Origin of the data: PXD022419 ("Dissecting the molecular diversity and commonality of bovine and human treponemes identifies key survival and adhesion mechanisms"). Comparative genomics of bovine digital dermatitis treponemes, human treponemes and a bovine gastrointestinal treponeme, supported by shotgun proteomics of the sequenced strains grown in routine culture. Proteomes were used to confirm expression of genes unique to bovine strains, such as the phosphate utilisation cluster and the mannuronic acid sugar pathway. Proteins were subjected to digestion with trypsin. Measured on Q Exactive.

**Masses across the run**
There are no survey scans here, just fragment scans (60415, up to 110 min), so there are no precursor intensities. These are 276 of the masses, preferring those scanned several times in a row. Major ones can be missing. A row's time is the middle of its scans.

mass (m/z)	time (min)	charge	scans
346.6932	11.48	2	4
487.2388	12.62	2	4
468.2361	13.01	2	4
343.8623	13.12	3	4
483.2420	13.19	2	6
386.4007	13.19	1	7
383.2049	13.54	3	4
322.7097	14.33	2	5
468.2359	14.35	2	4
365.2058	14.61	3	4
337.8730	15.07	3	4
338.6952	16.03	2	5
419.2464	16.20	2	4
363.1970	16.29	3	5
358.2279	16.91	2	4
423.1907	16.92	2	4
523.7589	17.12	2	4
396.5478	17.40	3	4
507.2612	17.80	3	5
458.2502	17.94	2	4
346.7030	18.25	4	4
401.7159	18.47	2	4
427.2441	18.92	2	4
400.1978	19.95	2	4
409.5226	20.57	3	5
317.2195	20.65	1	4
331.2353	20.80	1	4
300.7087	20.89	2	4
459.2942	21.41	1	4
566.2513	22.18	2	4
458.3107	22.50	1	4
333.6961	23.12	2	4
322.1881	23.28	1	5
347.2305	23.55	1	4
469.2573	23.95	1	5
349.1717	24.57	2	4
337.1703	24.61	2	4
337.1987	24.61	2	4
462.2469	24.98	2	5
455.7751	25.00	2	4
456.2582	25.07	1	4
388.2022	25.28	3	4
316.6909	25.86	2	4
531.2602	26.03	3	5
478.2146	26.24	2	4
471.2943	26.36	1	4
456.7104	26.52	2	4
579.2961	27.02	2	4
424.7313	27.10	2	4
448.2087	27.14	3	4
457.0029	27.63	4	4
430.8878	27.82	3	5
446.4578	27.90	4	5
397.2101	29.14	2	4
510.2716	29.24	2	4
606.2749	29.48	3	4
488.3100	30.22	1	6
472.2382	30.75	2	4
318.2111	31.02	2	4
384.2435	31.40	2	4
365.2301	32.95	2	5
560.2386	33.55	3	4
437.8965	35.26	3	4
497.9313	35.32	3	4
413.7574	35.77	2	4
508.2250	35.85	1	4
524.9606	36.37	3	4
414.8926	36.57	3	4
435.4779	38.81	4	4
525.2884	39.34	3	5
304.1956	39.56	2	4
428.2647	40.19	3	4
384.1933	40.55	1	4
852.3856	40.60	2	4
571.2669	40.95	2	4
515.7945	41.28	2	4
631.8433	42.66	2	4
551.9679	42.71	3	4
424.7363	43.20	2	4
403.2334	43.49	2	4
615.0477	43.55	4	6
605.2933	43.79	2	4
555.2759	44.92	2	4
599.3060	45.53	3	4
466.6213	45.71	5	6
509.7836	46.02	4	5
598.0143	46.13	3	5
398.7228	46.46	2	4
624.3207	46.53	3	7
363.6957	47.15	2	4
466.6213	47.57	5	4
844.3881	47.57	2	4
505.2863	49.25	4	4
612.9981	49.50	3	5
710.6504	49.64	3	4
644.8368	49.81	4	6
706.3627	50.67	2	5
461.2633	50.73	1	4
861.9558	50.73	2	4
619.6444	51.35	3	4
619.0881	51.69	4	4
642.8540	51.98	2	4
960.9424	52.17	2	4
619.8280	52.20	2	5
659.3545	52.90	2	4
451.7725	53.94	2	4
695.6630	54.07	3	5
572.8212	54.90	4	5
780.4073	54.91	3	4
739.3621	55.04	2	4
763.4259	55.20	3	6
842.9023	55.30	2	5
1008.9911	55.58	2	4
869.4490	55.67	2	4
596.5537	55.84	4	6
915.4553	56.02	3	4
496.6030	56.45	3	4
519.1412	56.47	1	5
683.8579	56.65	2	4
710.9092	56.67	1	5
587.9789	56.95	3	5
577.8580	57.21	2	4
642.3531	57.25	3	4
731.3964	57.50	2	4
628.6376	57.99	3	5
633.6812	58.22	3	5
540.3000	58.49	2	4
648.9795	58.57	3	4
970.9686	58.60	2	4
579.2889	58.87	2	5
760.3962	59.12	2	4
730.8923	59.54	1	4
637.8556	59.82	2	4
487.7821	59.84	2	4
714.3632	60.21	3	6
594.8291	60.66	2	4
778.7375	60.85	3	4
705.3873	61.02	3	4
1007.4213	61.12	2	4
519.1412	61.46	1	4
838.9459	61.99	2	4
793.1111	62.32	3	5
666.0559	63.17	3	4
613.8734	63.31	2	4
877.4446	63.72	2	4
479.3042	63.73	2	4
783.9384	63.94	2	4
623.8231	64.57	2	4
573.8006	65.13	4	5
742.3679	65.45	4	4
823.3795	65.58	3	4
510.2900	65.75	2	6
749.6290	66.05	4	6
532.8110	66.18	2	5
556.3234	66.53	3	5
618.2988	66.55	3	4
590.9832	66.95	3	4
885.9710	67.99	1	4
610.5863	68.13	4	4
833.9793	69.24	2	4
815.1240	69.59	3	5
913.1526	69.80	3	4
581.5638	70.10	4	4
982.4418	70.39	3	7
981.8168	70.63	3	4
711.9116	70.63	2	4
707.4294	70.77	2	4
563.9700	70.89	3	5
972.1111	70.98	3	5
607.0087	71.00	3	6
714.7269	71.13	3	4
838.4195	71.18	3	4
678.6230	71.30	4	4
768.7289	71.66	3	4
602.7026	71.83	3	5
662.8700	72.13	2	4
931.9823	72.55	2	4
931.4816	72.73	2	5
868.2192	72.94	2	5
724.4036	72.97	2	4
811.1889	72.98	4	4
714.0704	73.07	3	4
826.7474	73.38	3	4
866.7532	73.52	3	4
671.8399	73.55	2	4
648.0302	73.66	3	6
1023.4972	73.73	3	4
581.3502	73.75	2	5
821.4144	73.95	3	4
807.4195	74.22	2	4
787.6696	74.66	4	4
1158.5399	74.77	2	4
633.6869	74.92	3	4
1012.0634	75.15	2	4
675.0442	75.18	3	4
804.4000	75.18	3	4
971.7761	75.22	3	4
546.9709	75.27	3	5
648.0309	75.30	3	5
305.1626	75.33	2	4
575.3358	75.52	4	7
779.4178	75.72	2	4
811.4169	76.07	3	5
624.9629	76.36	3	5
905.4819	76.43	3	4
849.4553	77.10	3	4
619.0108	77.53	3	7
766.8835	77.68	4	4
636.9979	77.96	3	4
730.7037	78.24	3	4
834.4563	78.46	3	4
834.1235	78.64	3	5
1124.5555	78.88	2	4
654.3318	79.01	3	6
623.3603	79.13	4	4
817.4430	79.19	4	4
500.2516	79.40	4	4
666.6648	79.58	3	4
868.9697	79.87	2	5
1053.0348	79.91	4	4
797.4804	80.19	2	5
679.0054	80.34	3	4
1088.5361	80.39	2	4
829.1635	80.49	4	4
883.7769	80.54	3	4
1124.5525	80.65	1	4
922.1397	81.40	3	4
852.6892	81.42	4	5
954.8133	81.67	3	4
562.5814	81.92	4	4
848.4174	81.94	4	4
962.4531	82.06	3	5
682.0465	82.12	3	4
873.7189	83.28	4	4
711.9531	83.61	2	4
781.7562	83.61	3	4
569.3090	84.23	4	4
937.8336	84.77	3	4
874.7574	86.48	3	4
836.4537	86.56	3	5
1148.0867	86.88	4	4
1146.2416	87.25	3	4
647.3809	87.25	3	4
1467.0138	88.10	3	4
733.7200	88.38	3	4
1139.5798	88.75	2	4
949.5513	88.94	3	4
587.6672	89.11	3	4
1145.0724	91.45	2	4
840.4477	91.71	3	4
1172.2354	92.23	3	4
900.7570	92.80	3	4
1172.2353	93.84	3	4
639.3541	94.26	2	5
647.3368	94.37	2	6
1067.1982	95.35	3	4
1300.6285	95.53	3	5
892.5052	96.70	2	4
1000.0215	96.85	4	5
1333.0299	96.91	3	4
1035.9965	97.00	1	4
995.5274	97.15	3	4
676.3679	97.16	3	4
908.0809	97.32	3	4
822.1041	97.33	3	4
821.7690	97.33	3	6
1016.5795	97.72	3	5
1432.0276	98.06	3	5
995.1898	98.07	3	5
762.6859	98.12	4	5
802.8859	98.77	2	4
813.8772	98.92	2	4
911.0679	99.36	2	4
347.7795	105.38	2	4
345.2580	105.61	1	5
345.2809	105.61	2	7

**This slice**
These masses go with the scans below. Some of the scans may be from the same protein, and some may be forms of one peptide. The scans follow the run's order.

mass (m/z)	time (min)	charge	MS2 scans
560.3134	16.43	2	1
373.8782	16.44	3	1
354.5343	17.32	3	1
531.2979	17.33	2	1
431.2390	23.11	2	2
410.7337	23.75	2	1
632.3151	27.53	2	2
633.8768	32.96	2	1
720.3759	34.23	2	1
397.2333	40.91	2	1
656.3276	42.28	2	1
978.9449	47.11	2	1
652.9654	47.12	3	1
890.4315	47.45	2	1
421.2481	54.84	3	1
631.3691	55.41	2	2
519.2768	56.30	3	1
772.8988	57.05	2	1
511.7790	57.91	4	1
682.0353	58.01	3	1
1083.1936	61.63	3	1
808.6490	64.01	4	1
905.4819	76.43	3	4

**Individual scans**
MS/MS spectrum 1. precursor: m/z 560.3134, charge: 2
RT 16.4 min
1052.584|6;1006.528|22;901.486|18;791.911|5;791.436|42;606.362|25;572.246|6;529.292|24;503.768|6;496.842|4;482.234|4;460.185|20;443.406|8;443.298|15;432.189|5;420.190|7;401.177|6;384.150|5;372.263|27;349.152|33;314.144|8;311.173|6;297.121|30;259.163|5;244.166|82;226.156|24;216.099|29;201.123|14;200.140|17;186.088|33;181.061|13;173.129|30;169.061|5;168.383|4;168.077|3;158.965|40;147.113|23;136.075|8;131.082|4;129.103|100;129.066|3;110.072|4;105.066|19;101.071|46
Possible identities:
#1 ISQGQYAKPK (99%)
Labelled peaks:
- 147.113: y1
- 244.166: y2
- 372.263: y3
- 443.298: y4
- 606.362: y5
- 791.436: y7
- 1006.528: y9
- 503.768: y9++
- 201.123: b2
- 129.103: y1-H2O
- 226.156: y2-H2O
- 311.173: b3-H2O
- 173.129: a2
- 314.144: int QGQ
- 349.152: int GQY
- 401.177: int SQGQ
- 420.190: int GQYA
- 101.071: imm Q
- 136.075: imm Y

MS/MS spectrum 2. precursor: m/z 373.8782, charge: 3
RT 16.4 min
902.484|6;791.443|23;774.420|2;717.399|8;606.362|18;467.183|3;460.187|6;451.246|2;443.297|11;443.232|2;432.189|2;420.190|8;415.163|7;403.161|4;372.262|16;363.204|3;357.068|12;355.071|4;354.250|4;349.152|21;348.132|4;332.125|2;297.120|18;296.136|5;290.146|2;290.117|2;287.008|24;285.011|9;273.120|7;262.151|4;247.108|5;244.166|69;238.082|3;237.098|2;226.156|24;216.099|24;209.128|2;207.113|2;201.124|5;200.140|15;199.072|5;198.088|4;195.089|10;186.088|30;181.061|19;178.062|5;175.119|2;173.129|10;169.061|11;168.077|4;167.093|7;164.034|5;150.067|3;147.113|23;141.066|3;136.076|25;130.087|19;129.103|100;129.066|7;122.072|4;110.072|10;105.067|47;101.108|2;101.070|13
Same neutral mass as scan 1, in a different charge state and at about the same time. Shared peaks include scan 1's b2, y1, y2, y3, y4, y5 and y7.
Possible identities:
#1 ISQGQYAKPK (99%)
Labelled peaks:
- 147.113: y1
- 244.166: y2
- 372.262: y3
- 443.297: y4
- 606.362: y5
- 791.443: y7
- 201.124: b2
- 129.103: y1-H2O
- 130.087: y1-NH3
- 226.156: y2-H2O
- 354.250: y3-H2O
- 717.399: y6-NH3
- 774.420: y7-NH3
- 902.484: y8-NH3
- 173.129: a2
- 273.120: int SQG
- 349.152: int GQY
- 363.204: int YAK
- 420.190: int GQYA
- 101.070: imm Q
- 101.108: imm K
- 136.076: imm Y

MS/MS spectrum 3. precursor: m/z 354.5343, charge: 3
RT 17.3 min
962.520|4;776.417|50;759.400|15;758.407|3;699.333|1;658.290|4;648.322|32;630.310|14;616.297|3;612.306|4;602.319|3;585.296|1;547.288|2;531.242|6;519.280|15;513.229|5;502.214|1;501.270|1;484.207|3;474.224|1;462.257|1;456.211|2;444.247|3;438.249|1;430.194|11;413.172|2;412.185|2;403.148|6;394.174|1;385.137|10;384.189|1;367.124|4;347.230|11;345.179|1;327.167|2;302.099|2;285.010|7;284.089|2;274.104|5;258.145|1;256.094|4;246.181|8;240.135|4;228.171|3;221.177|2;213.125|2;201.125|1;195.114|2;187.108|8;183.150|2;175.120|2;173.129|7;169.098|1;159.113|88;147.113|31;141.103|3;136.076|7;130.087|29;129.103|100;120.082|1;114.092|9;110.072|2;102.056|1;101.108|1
Possible identities:
#1 VSVKEGDTVK (99%)
Labelled peaks:
- 147.113: y1
- 246.181: y2
- 347.230: y3
- 462.257: y4
- 519.280: y5
- 648.322: y6
- 776.417: y7
- 438.249: y8++
- 962.520: y9
- 187.108: b2
- 129.103: y1-H2O
- 130.087: y1-NH3
- 228.171: y2-H2O
- 444.247: y4-H2O
- 501.270: y5-H2O
- 630.310: y6-H2O
- 758.407: y7-H2O
- 169.098: b2-H2O
- 159.113: a2
- 173.129: int TV-CO
- 201.125: int TV
- 240.135: int KE-H2O
- 256.094: int GDT-H2O
- 258.145: int KE
- 274.104: int GDT
- 284.089: int EGD-H2O
- 302.099: int EGD
- 403.148: int EGDT
- 430.194: int KEGD
- 101.108: imm K
- 102.056: imm E

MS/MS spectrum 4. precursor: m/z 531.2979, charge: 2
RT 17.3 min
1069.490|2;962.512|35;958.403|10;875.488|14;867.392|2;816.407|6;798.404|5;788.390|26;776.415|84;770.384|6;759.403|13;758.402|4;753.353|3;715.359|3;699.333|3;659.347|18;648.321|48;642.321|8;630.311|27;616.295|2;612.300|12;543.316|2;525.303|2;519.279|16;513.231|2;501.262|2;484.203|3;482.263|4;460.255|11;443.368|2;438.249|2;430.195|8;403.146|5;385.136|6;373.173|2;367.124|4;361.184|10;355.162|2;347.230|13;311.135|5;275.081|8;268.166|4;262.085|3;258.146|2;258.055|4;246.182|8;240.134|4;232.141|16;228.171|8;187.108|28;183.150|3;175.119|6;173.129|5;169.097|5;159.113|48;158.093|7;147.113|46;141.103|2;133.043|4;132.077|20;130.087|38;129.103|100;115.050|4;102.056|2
The same neutral mass as scan 3, at another charge and at about the same time. The peaks in common include that scan's y1, y2, y3, y5, y6, y7, y8++ and y9.
Possible identities:
#1 VSVKEGDTVK (99%)
Labelled peaks:
- 147.113: y1
- 246.182: y2
- 347.230: y3
- 519.279: y5
- 648.321: y6
- 776.415: y7
- 875.488: y8
- 438.249: y8++
- 962.512: y9
- 187.108: b2
- 543.316: b5
- 715.359: b7
- 816.407: b8
- 129.103: y1-H2O
- 130.087: y1-NH3
- 228.171: y2-H2O
- 501.262: y5-H2O
- 630.311: y6-H2O
- 758.402: y7-H2O
- 169.097: b2-H2O
- 268.166: b3-H2O
- 525.303: b5-H2O
- 798.404: b8-H2O
- 159.113: a2
- 240.134: int KE-H2O
- 258.146: int KE
- 373.173: int GDTV
- 403.146: int EGDT
- 430.195: int KEGD
- 102.056: imm E
Apparently also in the isolation window: NC(+57.02)EQAVEGR (2+), giving y1 175.119, y2 232.141, b2 275.081, y3 361.184, y4 460.255, y6 659.347, y7 788.390

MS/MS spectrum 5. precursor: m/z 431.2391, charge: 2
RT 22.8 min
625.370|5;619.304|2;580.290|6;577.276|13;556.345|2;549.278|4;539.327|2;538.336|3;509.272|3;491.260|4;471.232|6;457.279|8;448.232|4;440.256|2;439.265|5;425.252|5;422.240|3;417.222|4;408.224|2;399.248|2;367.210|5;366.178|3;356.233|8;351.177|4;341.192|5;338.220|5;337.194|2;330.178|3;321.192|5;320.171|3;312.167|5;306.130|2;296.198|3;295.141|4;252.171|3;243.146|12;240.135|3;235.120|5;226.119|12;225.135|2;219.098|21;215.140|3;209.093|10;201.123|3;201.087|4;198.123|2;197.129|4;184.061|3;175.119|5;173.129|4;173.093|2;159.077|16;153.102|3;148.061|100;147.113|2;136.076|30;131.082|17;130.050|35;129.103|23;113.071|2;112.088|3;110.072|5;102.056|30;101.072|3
Possible identities:
#1 NKLTVSAE (99%)
Labelled peaks:
- 148.061: y1
- 219.098: y2
- 306.130: y3
- 243.146: b2
- 356.233: b3
- 457.279: b4
- 556.345: b5
- 130.050: y1-H2O
- 201.087: y2-H2O
- 225.135: b2-H2O
- 226.119: b2-NH3
- 338.220: b3-H2O
- 439.265: b4-H2O
- 440.256: b4-NH3
- 538.336: b5-H2O
- 539.327: b5-NH3
- 625.370: b6-H2O
- 131.082: int SA-CO
- 159.077: int SA
- 173.129: int TV-CO
- 197.129: int LT-H2O
- 201.123: int TV
- 215.140: int LT
- 102.056: imm E

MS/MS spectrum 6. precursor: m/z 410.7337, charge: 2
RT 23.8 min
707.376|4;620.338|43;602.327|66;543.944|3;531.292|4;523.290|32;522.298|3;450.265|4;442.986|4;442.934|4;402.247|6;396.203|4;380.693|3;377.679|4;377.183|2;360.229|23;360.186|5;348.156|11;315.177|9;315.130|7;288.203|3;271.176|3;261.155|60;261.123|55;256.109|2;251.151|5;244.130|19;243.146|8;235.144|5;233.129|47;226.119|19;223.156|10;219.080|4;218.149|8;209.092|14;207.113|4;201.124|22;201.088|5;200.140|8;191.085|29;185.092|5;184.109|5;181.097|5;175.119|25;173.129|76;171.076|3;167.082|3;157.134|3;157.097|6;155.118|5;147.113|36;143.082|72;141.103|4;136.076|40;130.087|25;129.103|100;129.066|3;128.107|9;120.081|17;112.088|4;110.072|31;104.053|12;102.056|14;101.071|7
Possible identities:
#1 ISPYVNK (99%)
Labelled peaks:
- 147.113: y1
- 261.155: y2
- 360.229: y3
- 523.290: y4
- 620.338: y5
- 707.376: y6
- 201.124: b2
- 129.103: y1-H2O
- 130.087: y1-NH3
- 243.146: y2-H2O
- 244.130: y2-NH3
- 173.129: a2
- 348.156: int SPY
- 377.183: int YVN
- 136.076: imm Y

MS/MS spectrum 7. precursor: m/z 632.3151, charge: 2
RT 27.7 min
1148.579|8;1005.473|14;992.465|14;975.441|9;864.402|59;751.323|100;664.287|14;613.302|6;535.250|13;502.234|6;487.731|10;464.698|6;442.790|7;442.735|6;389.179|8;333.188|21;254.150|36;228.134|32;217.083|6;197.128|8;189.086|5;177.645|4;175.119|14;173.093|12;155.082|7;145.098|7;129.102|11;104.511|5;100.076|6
Possible identities:
#1 ATVQISESDASR (99%)
Labelled peaks:
- 175.119: y1
- 333.188: y3
- 535.250: y5
- 664.287: y6
- 751.323: y7
- 864.402: y8
- 992.465: y9
- 173.093: b2
- 975.441: y9-NH3
- 487.731: y9-H2O++
- 155.082: b2-H2O
- 254.150: b3-H2O
- 145.098: a2
- 189.086: int SE-CO
- 217.083: int SE
- 228.134: int VQ

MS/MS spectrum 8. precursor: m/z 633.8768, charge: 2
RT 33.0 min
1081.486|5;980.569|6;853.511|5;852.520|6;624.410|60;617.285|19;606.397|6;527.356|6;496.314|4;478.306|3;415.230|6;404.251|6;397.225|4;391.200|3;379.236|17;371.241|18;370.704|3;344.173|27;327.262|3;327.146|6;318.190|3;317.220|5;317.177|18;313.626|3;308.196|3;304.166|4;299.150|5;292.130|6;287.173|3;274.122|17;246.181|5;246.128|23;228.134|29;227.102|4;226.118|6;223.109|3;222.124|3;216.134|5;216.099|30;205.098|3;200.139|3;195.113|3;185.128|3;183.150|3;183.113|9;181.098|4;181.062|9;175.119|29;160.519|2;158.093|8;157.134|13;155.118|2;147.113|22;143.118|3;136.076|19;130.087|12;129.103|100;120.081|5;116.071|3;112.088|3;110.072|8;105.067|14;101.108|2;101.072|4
Possible identities:
#1 TGKQDLPPLAVK (99%)
Labelled peaks:
- 147.113: y1
- 246.181: y2
- 317.220: y3
- 527.356: y5
- 624.410: y6
- 852.520: y8
- 980.569: y9
- 287.173: b3
- 415.230: b4
- 370.704: b7++
- 129.103: y1-H2O
- 130.087: y1-NH3
- 397.225: b4-H2O
- 308.196: int LPP
- 379.236: int PPLA
- 478.306: int PPLAV
- 101.072: imm Q
- 101.108: imm K

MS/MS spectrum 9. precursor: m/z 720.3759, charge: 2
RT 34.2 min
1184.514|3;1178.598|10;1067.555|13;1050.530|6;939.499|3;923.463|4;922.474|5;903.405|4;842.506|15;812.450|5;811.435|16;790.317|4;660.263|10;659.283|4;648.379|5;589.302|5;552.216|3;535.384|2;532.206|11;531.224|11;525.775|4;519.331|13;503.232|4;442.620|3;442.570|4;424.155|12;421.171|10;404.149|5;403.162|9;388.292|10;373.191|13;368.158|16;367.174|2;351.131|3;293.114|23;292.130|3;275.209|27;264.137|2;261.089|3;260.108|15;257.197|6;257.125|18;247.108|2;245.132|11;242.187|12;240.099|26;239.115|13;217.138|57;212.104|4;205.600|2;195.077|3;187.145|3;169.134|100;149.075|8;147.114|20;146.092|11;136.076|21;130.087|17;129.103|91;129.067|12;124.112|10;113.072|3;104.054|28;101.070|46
Possible identities:
#1 LMQQQYEMLKK (99%)
Labelled peaks:
- 147.114: y1
- 275.209: y2
- 388.292: y3
- 519.331: y4
- 648.379: y5
- 811.435: y6
- 939.499: y7
- 1067.555: y8
- 245.132: b2
- 373.191: b3
- 129.103: y1-H2O
- 130.087: y1-NH3
- 257.197: y2-H2O
- 922.474: y7-NH3
- 1050.530: y8-NH3
- 525.775: y8-NH3++
- 1178.598: y9-NH3
- 589.302: y9-H2O++
- 903.405: b7-H2O
- 217.138: a2
- 403.162: int QYE-H2O
- 421.171: int QYE
- 424.155: int YEM
- 552.216: int QYEM
- 101.070: imm Q
- 104.054: imm M
- 136.076: imm Y

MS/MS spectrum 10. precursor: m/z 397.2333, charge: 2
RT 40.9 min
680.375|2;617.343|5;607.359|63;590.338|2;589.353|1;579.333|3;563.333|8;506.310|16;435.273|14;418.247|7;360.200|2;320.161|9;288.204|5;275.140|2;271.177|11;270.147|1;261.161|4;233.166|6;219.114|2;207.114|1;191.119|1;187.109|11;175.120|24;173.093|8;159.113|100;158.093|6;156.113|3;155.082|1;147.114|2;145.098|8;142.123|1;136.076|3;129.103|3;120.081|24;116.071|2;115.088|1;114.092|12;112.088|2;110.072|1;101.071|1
Possible identities:
#1 SVTAFLR (99%)
Labelled peaks:
- 175.120: y1
- 288.204: y2
- 435.273: y3
- 506.310: y4
- 607.359: y5
- 187.109: b2
- 158.093: y1-NH3
- 271.177: y2-NH3
- 418.247: y3-NH3
- 589.353: y5-H2O
- 270.147: b3-H2O
- 159.113: a2
- 145.098: int TA-CO
- 155.082: int TA-H2O
- 173.093: int TA
- 191.119: int AF-CO
- 219.114: int AF
- 233.166: int FL-CO
- 261.161: int FL
- 320.161: int TAF
- 112.088: imm R-NH3
- 120.081: imm F

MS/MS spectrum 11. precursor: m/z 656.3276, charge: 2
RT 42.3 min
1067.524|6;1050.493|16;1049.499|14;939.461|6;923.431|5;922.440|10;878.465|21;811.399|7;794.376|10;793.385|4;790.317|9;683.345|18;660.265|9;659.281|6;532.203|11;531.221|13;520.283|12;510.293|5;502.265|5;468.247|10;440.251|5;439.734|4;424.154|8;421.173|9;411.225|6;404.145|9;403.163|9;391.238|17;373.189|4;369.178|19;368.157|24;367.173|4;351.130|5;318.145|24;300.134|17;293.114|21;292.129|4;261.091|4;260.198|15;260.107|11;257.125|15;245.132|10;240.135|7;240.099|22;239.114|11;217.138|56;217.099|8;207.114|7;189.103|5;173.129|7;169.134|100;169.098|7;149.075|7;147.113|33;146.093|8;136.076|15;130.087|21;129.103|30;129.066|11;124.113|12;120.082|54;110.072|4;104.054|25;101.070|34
Relative to scan 9, the neutral mass is about 128.10 Da lighter. The peaks in common include that scan's b2, b3 and y1. Moved by the same mass: that scan's y3 to 260.198 (y2 here), y4 to 391.238 (y3 here), y5 to 520.283 (y4 here), y6 to 683.345 (y5 here), y7 to 811.399 (y6 here).
Possible identities:
#1 LMQQQYEMLK (99%)
Labelled peaks:
- 147.113: y1
- 260.198: y2
- 391.238: y3
- 520.283: y4
- 683.345: y5
- 811.399: y6
- 939.461: y7
- 1067.524: y8
- 245.132: b2
- 373.189: b3
- 129.103: y1-H2O
- 130.087: y1-NH3
- 502.265: y4-H2O
- 793.385: y6-H2O
- 794.376: y6-NH3
- 922.440: y7-NH3
- 1050.493: y8-NH3
- 217.138: a2
- 403.163: int QYE-H2O
- 421.173: int QYE
- 424.154: int YEM
- 101.070: imm Q
- 104.054: imm M
- 136.076: imm Y

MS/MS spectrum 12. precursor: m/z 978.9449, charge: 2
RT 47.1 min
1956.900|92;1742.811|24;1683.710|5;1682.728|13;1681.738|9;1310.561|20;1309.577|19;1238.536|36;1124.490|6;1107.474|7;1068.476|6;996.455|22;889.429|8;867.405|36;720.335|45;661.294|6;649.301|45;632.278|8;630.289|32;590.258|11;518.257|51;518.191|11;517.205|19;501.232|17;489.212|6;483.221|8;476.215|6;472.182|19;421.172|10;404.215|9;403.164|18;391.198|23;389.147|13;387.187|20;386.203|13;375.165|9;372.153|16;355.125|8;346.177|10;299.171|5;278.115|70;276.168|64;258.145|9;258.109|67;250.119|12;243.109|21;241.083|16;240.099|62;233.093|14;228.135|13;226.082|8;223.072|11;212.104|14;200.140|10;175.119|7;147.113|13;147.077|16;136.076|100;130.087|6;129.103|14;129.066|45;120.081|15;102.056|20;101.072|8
Possible identities:
#1 EQYNLANQEFAMNQEK (99%)
Labelled peaks:
- 147.113: y1
- 404.215: y3
- 518.257: y4
- 649.301: y5
- 720.335: y6
- 867.405: y7
- 996.455: y8
- 1124.490: y9
- 1238.536: y10
- 1309.577: y11
- 258.109: b2
- 421.172: b3
- 1681.738: b14
- 129.103: y1-H2O
- 130.087: y1-NH3
- 258.145: y2-H2O
- 386.203: y3-H2O
- 387.187: y3-NH3
- 501.232: y4-NH3
- 632.278: y5-NH3
- 1107.474: y9-NH3
- 1682.728: y14-NH3
- 240.099: b2-H2O
- 241.083: b2-NH3
- 403.164: b3-H2O
- 517.205: b4-H2O
- 518.191: b4-NH3
- 630.289: b5-H2O
- 102.056: a1
- 200.140: int NL-CO
- 228.135: int NL
- 243.109: int NQ
- 250.119: int YN-CO
- 278.115: int YN
- 299.171: int NLA
- 372.153: int NQE
- 391.198: int YNL
- 476.215: int QEFA
- 101.072: imm Q
- 120.081: imm F
- 136.076: imm Y

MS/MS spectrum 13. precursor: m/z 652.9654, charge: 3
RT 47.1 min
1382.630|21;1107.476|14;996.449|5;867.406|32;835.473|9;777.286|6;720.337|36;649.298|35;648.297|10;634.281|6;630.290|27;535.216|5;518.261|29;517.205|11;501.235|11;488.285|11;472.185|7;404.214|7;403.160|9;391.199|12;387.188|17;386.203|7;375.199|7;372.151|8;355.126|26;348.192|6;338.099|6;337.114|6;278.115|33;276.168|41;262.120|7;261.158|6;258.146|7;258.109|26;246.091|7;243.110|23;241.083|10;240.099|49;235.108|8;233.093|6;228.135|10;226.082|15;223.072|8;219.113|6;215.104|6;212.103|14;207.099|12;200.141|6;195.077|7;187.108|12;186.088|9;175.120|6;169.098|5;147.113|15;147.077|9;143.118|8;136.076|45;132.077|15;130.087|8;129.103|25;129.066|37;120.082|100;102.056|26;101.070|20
Same neutral mass as scan 12, in a different charge state and at about the same time. The peaks in common include scan 12's b2, y1, y3, y4, y5, y6, y7 and y8.
Possible identities:
#1 EQYNLANQEFAMNQEK (99%)
Labelled peaks:
- 147.113: y1
- 404.214: y3
- 518.261: y4
- 649.298: y5
- 720.337: y6
- 867.406: y7
- 996.449: y8
- 258.109: b2
- 535.216: b4
- 648.297: b5
- 129.103: y1-H2O
- 130.087: y1-NH3
- 258.146: y2-H2O
- 386.203: y3-H2O
- 387.188: y3-NH3
- 501.235: y4-NH3
- 1107.476: y9-NH3
- 240.099: b2-H2O
- 241.083: b2-NH3
- 403.160: b3-H2O
- 517.205: b4-H2O
- 630.290: b5-H2O
- 102.056: a1
- 186.088: int AN
- 200.141: int NL-CO
- 219.113: int FA
- 228.135: int NL
- 243.110: int NQ
- 246.091: int MN
- 278.115: int YN
- 372.151: int NQE
- 391.199: int YNL
- 101.070: imm Q
- 120.082: imm F
- 136.076: imm Y

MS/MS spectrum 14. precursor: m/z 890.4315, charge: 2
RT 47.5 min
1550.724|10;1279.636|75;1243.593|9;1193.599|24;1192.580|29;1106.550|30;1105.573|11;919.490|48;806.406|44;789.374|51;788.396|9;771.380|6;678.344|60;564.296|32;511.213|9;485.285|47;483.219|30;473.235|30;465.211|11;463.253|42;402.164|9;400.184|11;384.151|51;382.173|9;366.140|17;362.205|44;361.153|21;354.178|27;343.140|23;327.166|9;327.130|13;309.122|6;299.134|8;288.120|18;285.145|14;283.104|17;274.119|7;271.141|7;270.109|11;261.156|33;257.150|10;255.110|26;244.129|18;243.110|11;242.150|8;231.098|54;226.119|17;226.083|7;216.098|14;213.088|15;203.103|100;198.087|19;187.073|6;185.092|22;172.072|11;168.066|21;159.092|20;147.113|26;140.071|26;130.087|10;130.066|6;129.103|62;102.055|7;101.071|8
Possible identities:
#1 TEGGGVSSWIQNTTTNK (99%)
Labelled peaks:
- 147.113: y1
- 261.156: y2
- 362.205: y3
- 463.253: y4
- 564.296: y5
- 678.344: y6
- 806.406: y7
- 919.490: y8
- 1105.573: y9
- 1279.636: y11
- 231.098: b2
- 288.120: b3
- 402.164: b5
- 129.103: y1-H2O
- 130.087: y1-NH3
- 244.129: y2-NH3
- 788.396: y7-H2O
- 789.374: y7-NH3
- 213.088: b2-H2O
- 270.109: b3-H2O
- 327.130: b4-H2O
- 384.151: b5-H2O
- 483.219: b6-H2O
- 203.103: a2
- 172.072: int GGG
- 187.073: int EG
- 198.087: int NT-H2O
- 216.098: int NT
- 242.150: int IQ
- 243.110: int QN
- 271.141: int GGGV
- 274.119: int SW
- 343.140: int SSW-H2O
- 361.153: int SSW
- 101.071: imm Q
- 102.055: imm E
- 159.092: imm W

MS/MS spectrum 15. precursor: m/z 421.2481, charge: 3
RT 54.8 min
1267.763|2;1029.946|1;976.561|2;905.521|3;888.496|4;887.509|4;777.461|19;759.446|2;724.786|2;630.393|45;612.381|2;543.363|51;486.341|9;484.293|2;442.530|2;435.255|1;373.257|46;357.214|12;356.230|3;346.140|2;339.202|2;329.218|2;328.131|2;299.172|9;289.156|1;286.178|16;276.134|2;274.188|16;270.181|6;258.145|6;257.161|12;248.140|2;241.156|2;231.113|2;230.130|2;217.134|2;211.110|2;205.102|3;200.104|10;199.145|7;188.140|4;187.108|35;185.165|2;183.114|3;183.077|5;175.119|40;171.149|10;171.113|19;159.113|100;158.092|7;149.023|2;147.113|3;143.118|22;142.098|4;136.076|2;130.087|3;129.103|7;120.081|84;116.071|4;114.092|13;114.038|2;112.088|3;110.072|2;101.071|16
Possible identities:
#1 SVVAQFSGIVVR (99%)
Labelled peaks:
- 175.119: y1
- 274.188: y2
- 373.257: y3
- 486.341: y4
- 543.363: y5
- 630.393: y6
- 777.461: y7
- 905.521: y8
- 976.561: y9
- 187.108: b2
- 286.178: b3
- 357.214: b4
- 158.092: y1-NH3
- 257.161: y2-NH3
- 356.230: y3-NH3
- 612.381: y6-H2O
- 759.446: y7-H2O
- 887.509: y8-H2O
- 888.496: y8-NH3
- 339.202: b4-H2O
- 159.113: a2
- 329.218: a4
- 143.118: int VA-CO
- 171.113: int VA
- 171.149: int VV-CO
- 199.145: int VV
- 200.104: int AQ
- 248.140: int QF-CO
- 258.145: int SGI
- 270.181: int VVA
- 276.134: int QF
- 299.172: int VAQ
- 101.071: imm Q
- 112.088: imm R-NH3
- 120.081: imm F

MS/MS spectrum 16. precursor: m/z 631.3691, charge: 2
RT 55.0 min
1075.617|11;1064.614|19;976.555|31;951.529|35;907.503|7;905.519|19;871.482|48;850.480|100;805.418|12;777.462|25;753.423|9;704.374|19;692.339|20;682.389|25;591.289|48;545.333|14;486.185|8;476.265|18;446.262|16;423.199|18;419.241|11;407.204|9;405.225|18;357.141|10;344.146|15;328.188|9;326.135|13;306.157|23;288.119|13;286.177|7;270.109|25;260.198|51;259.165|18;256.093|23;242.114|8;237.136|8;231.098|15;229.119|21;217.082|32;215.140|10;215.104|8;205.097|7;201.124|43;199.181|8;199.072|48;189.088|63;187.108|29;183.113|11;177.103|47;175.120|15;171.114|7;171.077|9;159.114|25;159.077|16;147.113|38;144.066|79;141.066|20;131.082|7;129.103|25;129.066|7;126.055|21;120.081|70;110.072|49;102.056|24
Same neutral mass as scan 15, in a different charge state and at about the same time. The peaks in common include scan 15's b2, b3, y1, y7, y8 and y9.
Possible identities:
#1 SVVAQFSGIVVR (90%)
Labelled peaks:
- 175.120: y1
- 777.462: y7
- 905.519: y8
- 976.555: y9
- 1075.617: y10
- 187.108: b2
- 286.177: b3
- 871.482: b9-H2O
- 159.114: a2
- 120.081: imm F
Apparently also in the isolation window: DTGTEVDILTPAHVADIK (3+), giving y1 147.113, b2 217.082, y2 260.198, y4 446.262, y5 545.333, y6 682.389, y7 753.423, y8 850.480, y9 951.529, y10 1064.614

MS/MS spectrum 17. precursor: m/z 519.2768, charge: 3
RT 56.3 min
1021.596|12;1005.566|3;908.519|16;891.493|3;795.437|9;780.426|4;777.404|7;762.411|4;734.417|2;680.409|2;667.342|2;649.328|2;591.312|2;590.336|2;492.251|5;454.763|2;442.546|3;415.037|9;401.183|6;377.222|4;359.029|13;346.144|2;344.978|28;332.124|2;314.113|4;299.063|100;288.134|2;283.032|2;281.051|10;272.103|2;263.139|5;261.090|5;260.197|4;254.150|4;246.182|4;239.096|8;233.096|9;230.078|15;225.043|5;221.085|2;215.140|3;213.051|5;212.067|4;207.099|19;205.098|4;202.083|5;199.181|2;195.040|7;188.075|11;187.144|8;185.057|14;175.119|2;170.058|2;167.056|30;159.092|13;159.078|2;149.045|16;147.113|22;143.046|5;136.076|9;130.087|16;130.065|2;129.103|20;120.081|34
Possible identities:
#1 DNFGTLIDRTYLK (99%)
Labelled peaks:
- 147.113: y1
- 260.197: y2
- 680.409: y5
- 795.437: y6
- 908.519: y7
- 454.763: y7++
- 1021.596: y8
- 590.336: y10++
- 230.078: b2
- 129.103: y1-H2O
- 130.087: y1-NH3
- 891.493: y7-NH3
- 212.067: b2-H2O
- 213.051: b2-NH3
- 202.083: a2
- 120.081: imm F
- 136.076: imm Y

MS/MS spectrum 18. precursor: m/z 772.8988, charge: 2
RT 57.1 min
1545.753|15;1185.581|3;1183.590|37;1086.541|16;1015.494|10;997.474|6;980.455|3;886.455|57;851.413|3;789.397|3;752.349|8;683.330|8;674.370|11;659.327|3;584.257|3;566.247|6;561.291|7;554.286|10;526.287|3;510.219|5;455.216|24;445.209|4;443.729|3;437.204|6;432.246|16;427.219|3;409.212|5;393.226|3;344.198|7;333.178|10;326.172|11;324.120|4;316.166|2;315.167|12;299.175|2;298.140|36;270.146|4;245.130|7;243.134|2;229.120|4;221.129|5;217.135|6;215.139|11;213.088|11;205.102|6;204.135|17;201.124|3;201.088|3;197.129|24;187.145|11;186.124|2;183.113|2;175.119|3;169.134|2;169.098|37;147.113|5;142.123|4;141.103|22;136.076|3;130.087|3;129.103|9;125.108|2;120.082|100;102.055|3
Possible identities:
#1 LTFPAEPDLEVEGK (99%)
Labelled peaks:
- 147.113: y1
- 204.135: y2
- 333.178: y3
- 432.246: y4
- 561.291: y5
- 674.370: y6
- 789.397: y7
- 886.455: y8
- 443.729: y8++
- 1015.494: y9
- 1086.541: y10
- 1183.590: y11
- 215.139: b2
- 129.103: y1-H2O
- 130.087: y1-NH3
- 186.124: y2-H2O
- 315.167: y3-H2O
- 997.474: y9-H2O
- 197.129: b2-H2O
- 344.198: b3-H2O
- 187.145: a2
- 141.103: int PA-CO
- 169.098: int PA
- 201.088: int AE
- 201.124: int DL-CO
- 213.088: int PD
- 217.135: int FP-CO
- 229.120: int DL
- 243.134: int LE
- 245.130: int FP
- 298.140: int PAE
- 316.166: int FPA
- 326.172: int PDL
- 445.209: int FPAE
- 455.216: int EPDL
- 510.219: int PAEPD
- 554.286: int PDLEV
- 683.330: int PDLEVE
- 102.055: imm E
- 120.082: imm F

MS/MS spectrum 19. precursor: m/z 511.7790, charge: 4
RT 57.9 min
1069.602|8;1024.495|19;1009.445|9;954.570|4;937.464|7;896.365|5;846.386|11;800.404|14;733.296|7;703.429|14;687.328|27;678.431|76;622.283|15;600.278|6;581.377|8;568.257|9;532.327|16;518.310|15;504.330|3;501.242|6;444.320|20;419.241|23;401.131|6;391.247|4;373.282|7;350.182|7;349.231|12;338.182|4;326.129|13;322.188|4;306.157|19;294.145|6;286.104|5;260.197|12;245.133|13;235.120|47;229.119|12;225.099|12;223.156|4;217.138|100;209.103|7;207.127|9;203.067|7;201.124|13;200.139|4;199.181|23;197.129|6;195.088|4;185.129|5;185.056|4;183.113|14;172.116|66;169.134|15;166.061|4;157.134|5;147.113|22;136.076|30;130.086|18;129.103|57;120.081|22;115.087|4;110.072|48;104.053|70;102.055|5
Possible identities:
#1 MLLDSDTAKDYIPHALLK (99%)
Labelled peaks:
- 147.113: y1
- 260.197: y2
- 373.282: y3
- 444.320: y4
- 581.377: y5
- 678.431: y6
- 954.570: y8
- 1069.602: y9
- 245.133: b2
- 129.103: y1-H2O
- 130.086: y1-NH3
- 217.138: a2
- 157.134: int AL-CO
- 185.056: int DS-H2O
- 185.129: int AL
- 200.139: int AK
- 201.124: int LD-CO
- 203.067: int DS
- 209.103: int HA
- 229.119: int LD
- 235.120: int PH
- 306.157: int PHA
- 322.188: int HAL
- 419.241: int IPHA
- 532.327: int PHALL
- 104.053: imm M
- 110.072: imm H
- 136.076: imm Y

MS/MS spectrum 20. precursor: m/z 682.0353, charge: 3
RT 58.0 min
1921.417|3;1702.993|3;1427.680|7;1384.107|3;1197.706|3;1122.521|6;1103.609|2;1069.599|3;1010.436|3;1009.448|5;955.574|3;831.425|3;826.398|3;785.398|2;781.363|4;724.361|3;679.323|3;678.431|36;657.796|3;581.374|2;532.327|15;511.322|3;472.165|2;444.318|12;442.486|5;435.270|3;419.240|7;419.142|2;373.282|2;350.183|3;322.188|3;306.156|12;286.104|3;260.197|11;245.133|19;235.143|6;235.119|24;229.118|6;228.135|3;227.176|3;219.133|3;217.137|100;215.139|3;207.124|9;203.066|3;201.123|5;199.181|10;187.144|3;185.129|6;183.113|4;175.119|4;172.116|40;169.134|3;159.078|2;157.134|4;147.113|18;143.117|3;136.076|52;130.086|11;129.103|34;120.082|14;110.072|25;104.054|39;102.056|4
Same neutral mass as scan 19, in a different charge state and at about the same time. The peaks in common include scan 19's b2, y1, y2, y3, y4, y5, y6 and y9.
Possible identities:
#1 MLLDSDTAKDYIPHALLK (99%)
Labelled peaks:
- 147.113: y1
- 260.197: y2
- 373.282: y3
- 187.144: y3++
- 444.318: y4
- 581.374: y5
- 678.431: y6
- 1069.599: y9
- 1197.706: y10
- 245.133: b2
- 129.103: y1-H2O
- 130.086: y1-NH3
- 217.137: a2
- 157.134: int AL-CO
- 185.129: int AL
- 199.181: int LL-CO
- 201.123: int LD-CO
- 203.066: int DS
- 207.124: int PH-CO
- 227.176: int LL
- 229.118: int LD
- 235.119: int PH
- 306.156: int PHA
- 322.188: int HAL
- 419.142: int DSDT
- 419.240: int IPHA
- 435.270: int HALL
- 532.327: int PHALL
- 104.054: imm M
- 110.072: imm H
- 136.076: imm Y

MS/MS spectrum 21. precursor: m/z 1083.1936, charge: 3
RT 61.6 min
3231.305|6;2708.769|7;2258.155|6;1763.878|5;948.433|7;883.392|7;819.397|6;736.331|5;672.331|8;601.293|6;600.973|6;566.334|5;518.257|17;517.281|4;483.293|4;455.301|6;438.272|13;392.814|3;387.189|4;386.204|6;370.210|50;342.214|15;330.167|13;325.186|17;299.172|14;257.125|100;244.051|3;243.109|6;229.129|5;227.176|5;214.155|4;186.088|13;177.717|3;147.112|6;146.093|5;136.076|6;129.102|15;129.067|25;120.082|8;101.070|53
Possible identities:
#1 AGQLIFTLDSTKEQYNLANQEFAM(+15.99)NQEK (90%)
Labelled peaks:
- 147.112: y1
- 518.257: y4
- 736.331: y6
- 883.392: y7
- 129.067: b2
- 257.125: b3
- 370.210: b4
- 483.293: b5
- 129.102: y1-H2O
- 386.204: y3-H2O
- 387.189: y3-NH3
- 601.293: y5-CH4SO
- 672.331: y6-CH4SO
- 819.397: y7-CH4SO
- 101.070: a2
- 229.129: a3
- 342.214: a4
- 455.301: a5
- 186.088: int GQ
- 227.176: int LI
- 243.109: int NQ
- 299.172: int GQL
- 330.167: int TLD
- 120.082: imm F
- 136.076: imm Y

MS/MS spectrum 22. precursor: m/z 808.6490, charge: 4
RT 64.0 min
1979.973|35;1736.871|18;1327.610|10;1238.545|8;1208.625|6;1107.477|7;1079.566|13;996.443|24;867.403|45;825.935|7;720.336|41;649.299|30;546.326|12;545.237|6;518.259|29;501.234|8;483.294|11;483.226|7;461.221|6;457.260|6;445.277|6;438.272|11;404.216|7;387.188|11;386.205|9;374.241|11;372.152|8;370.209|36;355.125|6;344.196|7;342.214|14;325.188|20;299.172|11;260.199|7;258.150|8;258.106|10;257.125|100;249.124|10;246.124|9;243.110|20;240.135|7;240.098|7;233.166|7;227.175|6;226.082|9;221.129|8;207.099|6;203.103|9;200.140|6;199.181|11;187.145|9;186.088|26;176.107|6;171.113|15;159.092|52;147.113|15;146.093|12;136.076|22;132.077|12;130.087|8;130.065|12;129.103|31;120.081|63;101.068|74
Relative to scan 21, this peptide measures about 15.99 Da lighter. The peaks in common include that scan's b3, b4, b5, y1 and y4. Moved by the same mass: scan 21's y6 to 720.336, y7 to 867.403.
Possible identities:
#1 AGQLIFTLDSTKEQYNLANQEFAMNQEK (90%)
Labelled peaks:
- 147.113: y1
- 404.216: y3
- 518.259: y4
- 649.299: y5
- 720.336: y6
- 867.403: y7
- 996.443: y8
- 1238.545: y10
- 257.125: b3
- 370.209: b4
- 483.294: b5
- 129.103: y1-H2O
- 130.087: y1-NH3
- 386.205: y3-H2O
- 387.188: y3-NH3
- 501.234: y4-NH3
- 1107.477: y9-NH3
- 240.098: b3-NH3
- 342.214: a4
- 186.088: int GQ
- 199.181: int LI-CO
- 221.129: int FT-CO
- 227.175: int LI
- 243.110: int NQ
- 249.124: int FT
- 299.172: int GQL
- 372.152: int NQE
- 120.081: imm F
- 136.076: imm Y
Apparently also in the isolation window: IGSWGWSGGAQKEYEQLTANLK (3+), giving b2 171.113, y2 260.199, y3 374.241, y4 445.277, y5 546.326, y10 1208.625

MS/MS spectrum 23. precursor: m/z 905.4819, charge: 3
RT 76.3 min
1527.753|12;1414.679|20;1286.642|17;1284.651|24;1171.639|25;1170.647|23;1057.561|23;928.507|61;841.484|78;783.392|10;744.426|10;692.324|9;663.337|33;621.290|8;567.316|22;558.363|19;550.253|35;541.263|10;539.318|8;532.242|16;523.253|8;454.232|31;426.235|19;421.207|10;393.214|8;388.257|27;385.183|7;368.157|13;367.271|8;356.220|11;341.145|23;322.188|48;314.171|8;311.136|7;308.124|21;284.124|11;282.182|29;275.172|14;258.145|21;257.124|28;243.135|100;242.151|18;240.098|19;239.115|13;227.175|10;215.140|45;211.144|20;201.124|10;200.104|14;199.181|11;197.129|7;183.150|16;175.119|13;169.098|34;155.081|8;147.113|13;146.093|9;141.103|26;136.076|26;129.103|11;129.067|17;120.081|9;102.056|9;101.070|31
Possible identities:
#1 IEISGYIEAAQQQILESPGEGIIQK (99%)
Labelled peaks:
- 147.113: y1
- 275.172: y2
- 388.257: y3
- 558.363: y5
- 744.426: y7
- 841.484: y8
- 928.507: y9
- 1057.561: y10
- 1170.647: y11
- 243.135: b2
- 356.220: b3
- 663.337: b6
- 129.103: y1-H2O
- 258.145: y2-NH3
- 1286.642: b12-NH3
- 1414.679: b13-NH3
- 215.140: a2
- 155.081: int PG
- 199.181: int IL-CO
- 200.104: int AQ
- 201.124: int IS
- 227.175: int IL
- 242.151: int QI
- 257.124: int QQ
- 284.124: int PGE
- 308.124: int SGY
- 314.171: int IEA
- 341.145: int PGEG
- 385.183: int QQQ
- 421.207: int ISGY
- 454.232: int PGEGI
- 567.316: int PGEGII
- 101.070: imm Q
- 102.056: imm E
- 136.076: imm Y

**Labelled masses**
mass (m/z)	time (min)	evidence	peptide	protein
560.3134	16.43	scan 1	ISQGQYAKPK	Efflux RND transporter periplasmic adaptor subunit (A0A0B7GRZ7)
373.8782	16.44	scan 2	ISQGQYAKPK	Efflux RND transporter periplasmic adaptor subunit (A0A0B7GRZ7)
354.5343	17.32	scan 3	VSVKEGDTVK	Efflux RND transporter periplasmic adaptor subunit (A0A0B7GRZ7)
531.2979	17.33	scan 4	VSVKEGDTVK	Efflux RND transporter periplasmic adaptor subunit (A0A0B7GRZ7)
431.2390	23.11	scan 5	NKLTVSAE	ycaM
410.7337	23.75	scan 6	ISPYVNK	ycaM
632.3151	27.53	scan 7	ATVQISESDASR	Efflux RND transporter periplasmic adaptor subunit (A0A0B7GRZ7)
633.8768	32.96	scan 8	TGKQDLPPLAVK	Efflux RND transporter periplasmic adaptor subunit (A0A0B7GRZ7)
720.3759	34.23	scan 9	LMQQQYEMLKK	Efflux RND transporter periplasmic adaptor subunit (A0A0B7GRZ7)
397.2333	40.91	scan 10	SVTAFLR	ycaM
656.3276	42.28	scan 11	LMQQQYEMLK	Efflux RND transporter periplasmic adaptor subunit (A0A0B7GRZ7)
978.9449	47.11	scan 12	EQYNLANQEFAMNQEK	Efflux RND transporter periplasmic adaptor subunit (A0A0B7GRZ7)
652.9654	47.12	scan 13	EQYNLANQEFAMNQEK	Efflux RND transporter periplasmic adaptor subunit (A0A0B7GRZ7)
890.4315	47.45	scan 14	TEGGGVSSWIQNTTTNK	ycaM
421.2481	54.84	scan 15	SVVAQFSGIVVR	Efflux RND transporter periplasmic adaptor subunit (A0A0B7GRZ7)
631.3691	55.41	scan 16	SVVAQFSGIVVR	Efflux RND transporter periplasmic adaptor subunit (A0A0B7GRZ7)
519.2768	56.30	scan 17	DNFGTLIDRTYLK	Efflux RND transporter periplasmic adaptor subunit (A0A0B7GRZ7)
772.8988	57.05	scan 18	LTFPAEPDLEVEGK	Efflux RND transporter periplasmic adaptor subunit (A0A0B7GRZ7)
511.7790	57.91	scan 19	MLLDSDTAKDYIPHALLK	ycaM
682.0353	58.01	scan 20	MLLDSDTAKDYIPHALLK	ycaM
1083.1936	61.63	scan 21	AGQLIFTLDSTKEQYNLANQEFAM(+15.99)NQEK	Efflux RND transporter periplasmic adaptor subunit (A0A0B7GRZ7)
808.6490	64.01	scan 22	AGQLIFTLDSTKEQYNLANQEFAMNQEK	Efflux RND transporter periplasmic adaptor subunit (A0A0B7GRZ7)
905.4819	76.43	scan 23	IEISGYIEAAQQQILESPGEGIIQK	Efflux RND transporter periplasmic adaptor subunit (A0A0B7GRZ7)

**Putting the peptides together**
- Scans 1, 2, 3, 4, 7, 8, 9, 11, 12, 13, 15, 16, 17, 18, 21, 22 and 23: 12 peptides of Efflux RND transporter periplasmic adaptor subunit (FUT82_12195, A0A0B7GRZ7, Treponema phagedenis). These scans cover residues 41-52, 60-122, 132-142, 148-159, 162-196 and 205-218 of its 332 residues.
- Scans 5, 6, 10, 14, 19 and 20: 5 peptides of Amino acid permease (ycaM, A0A0B7GTE5, Treponema phagedenis). These scans cover residues 67-83, 221-227, 321-338, 369-375 and 470-477 of its 477 residues.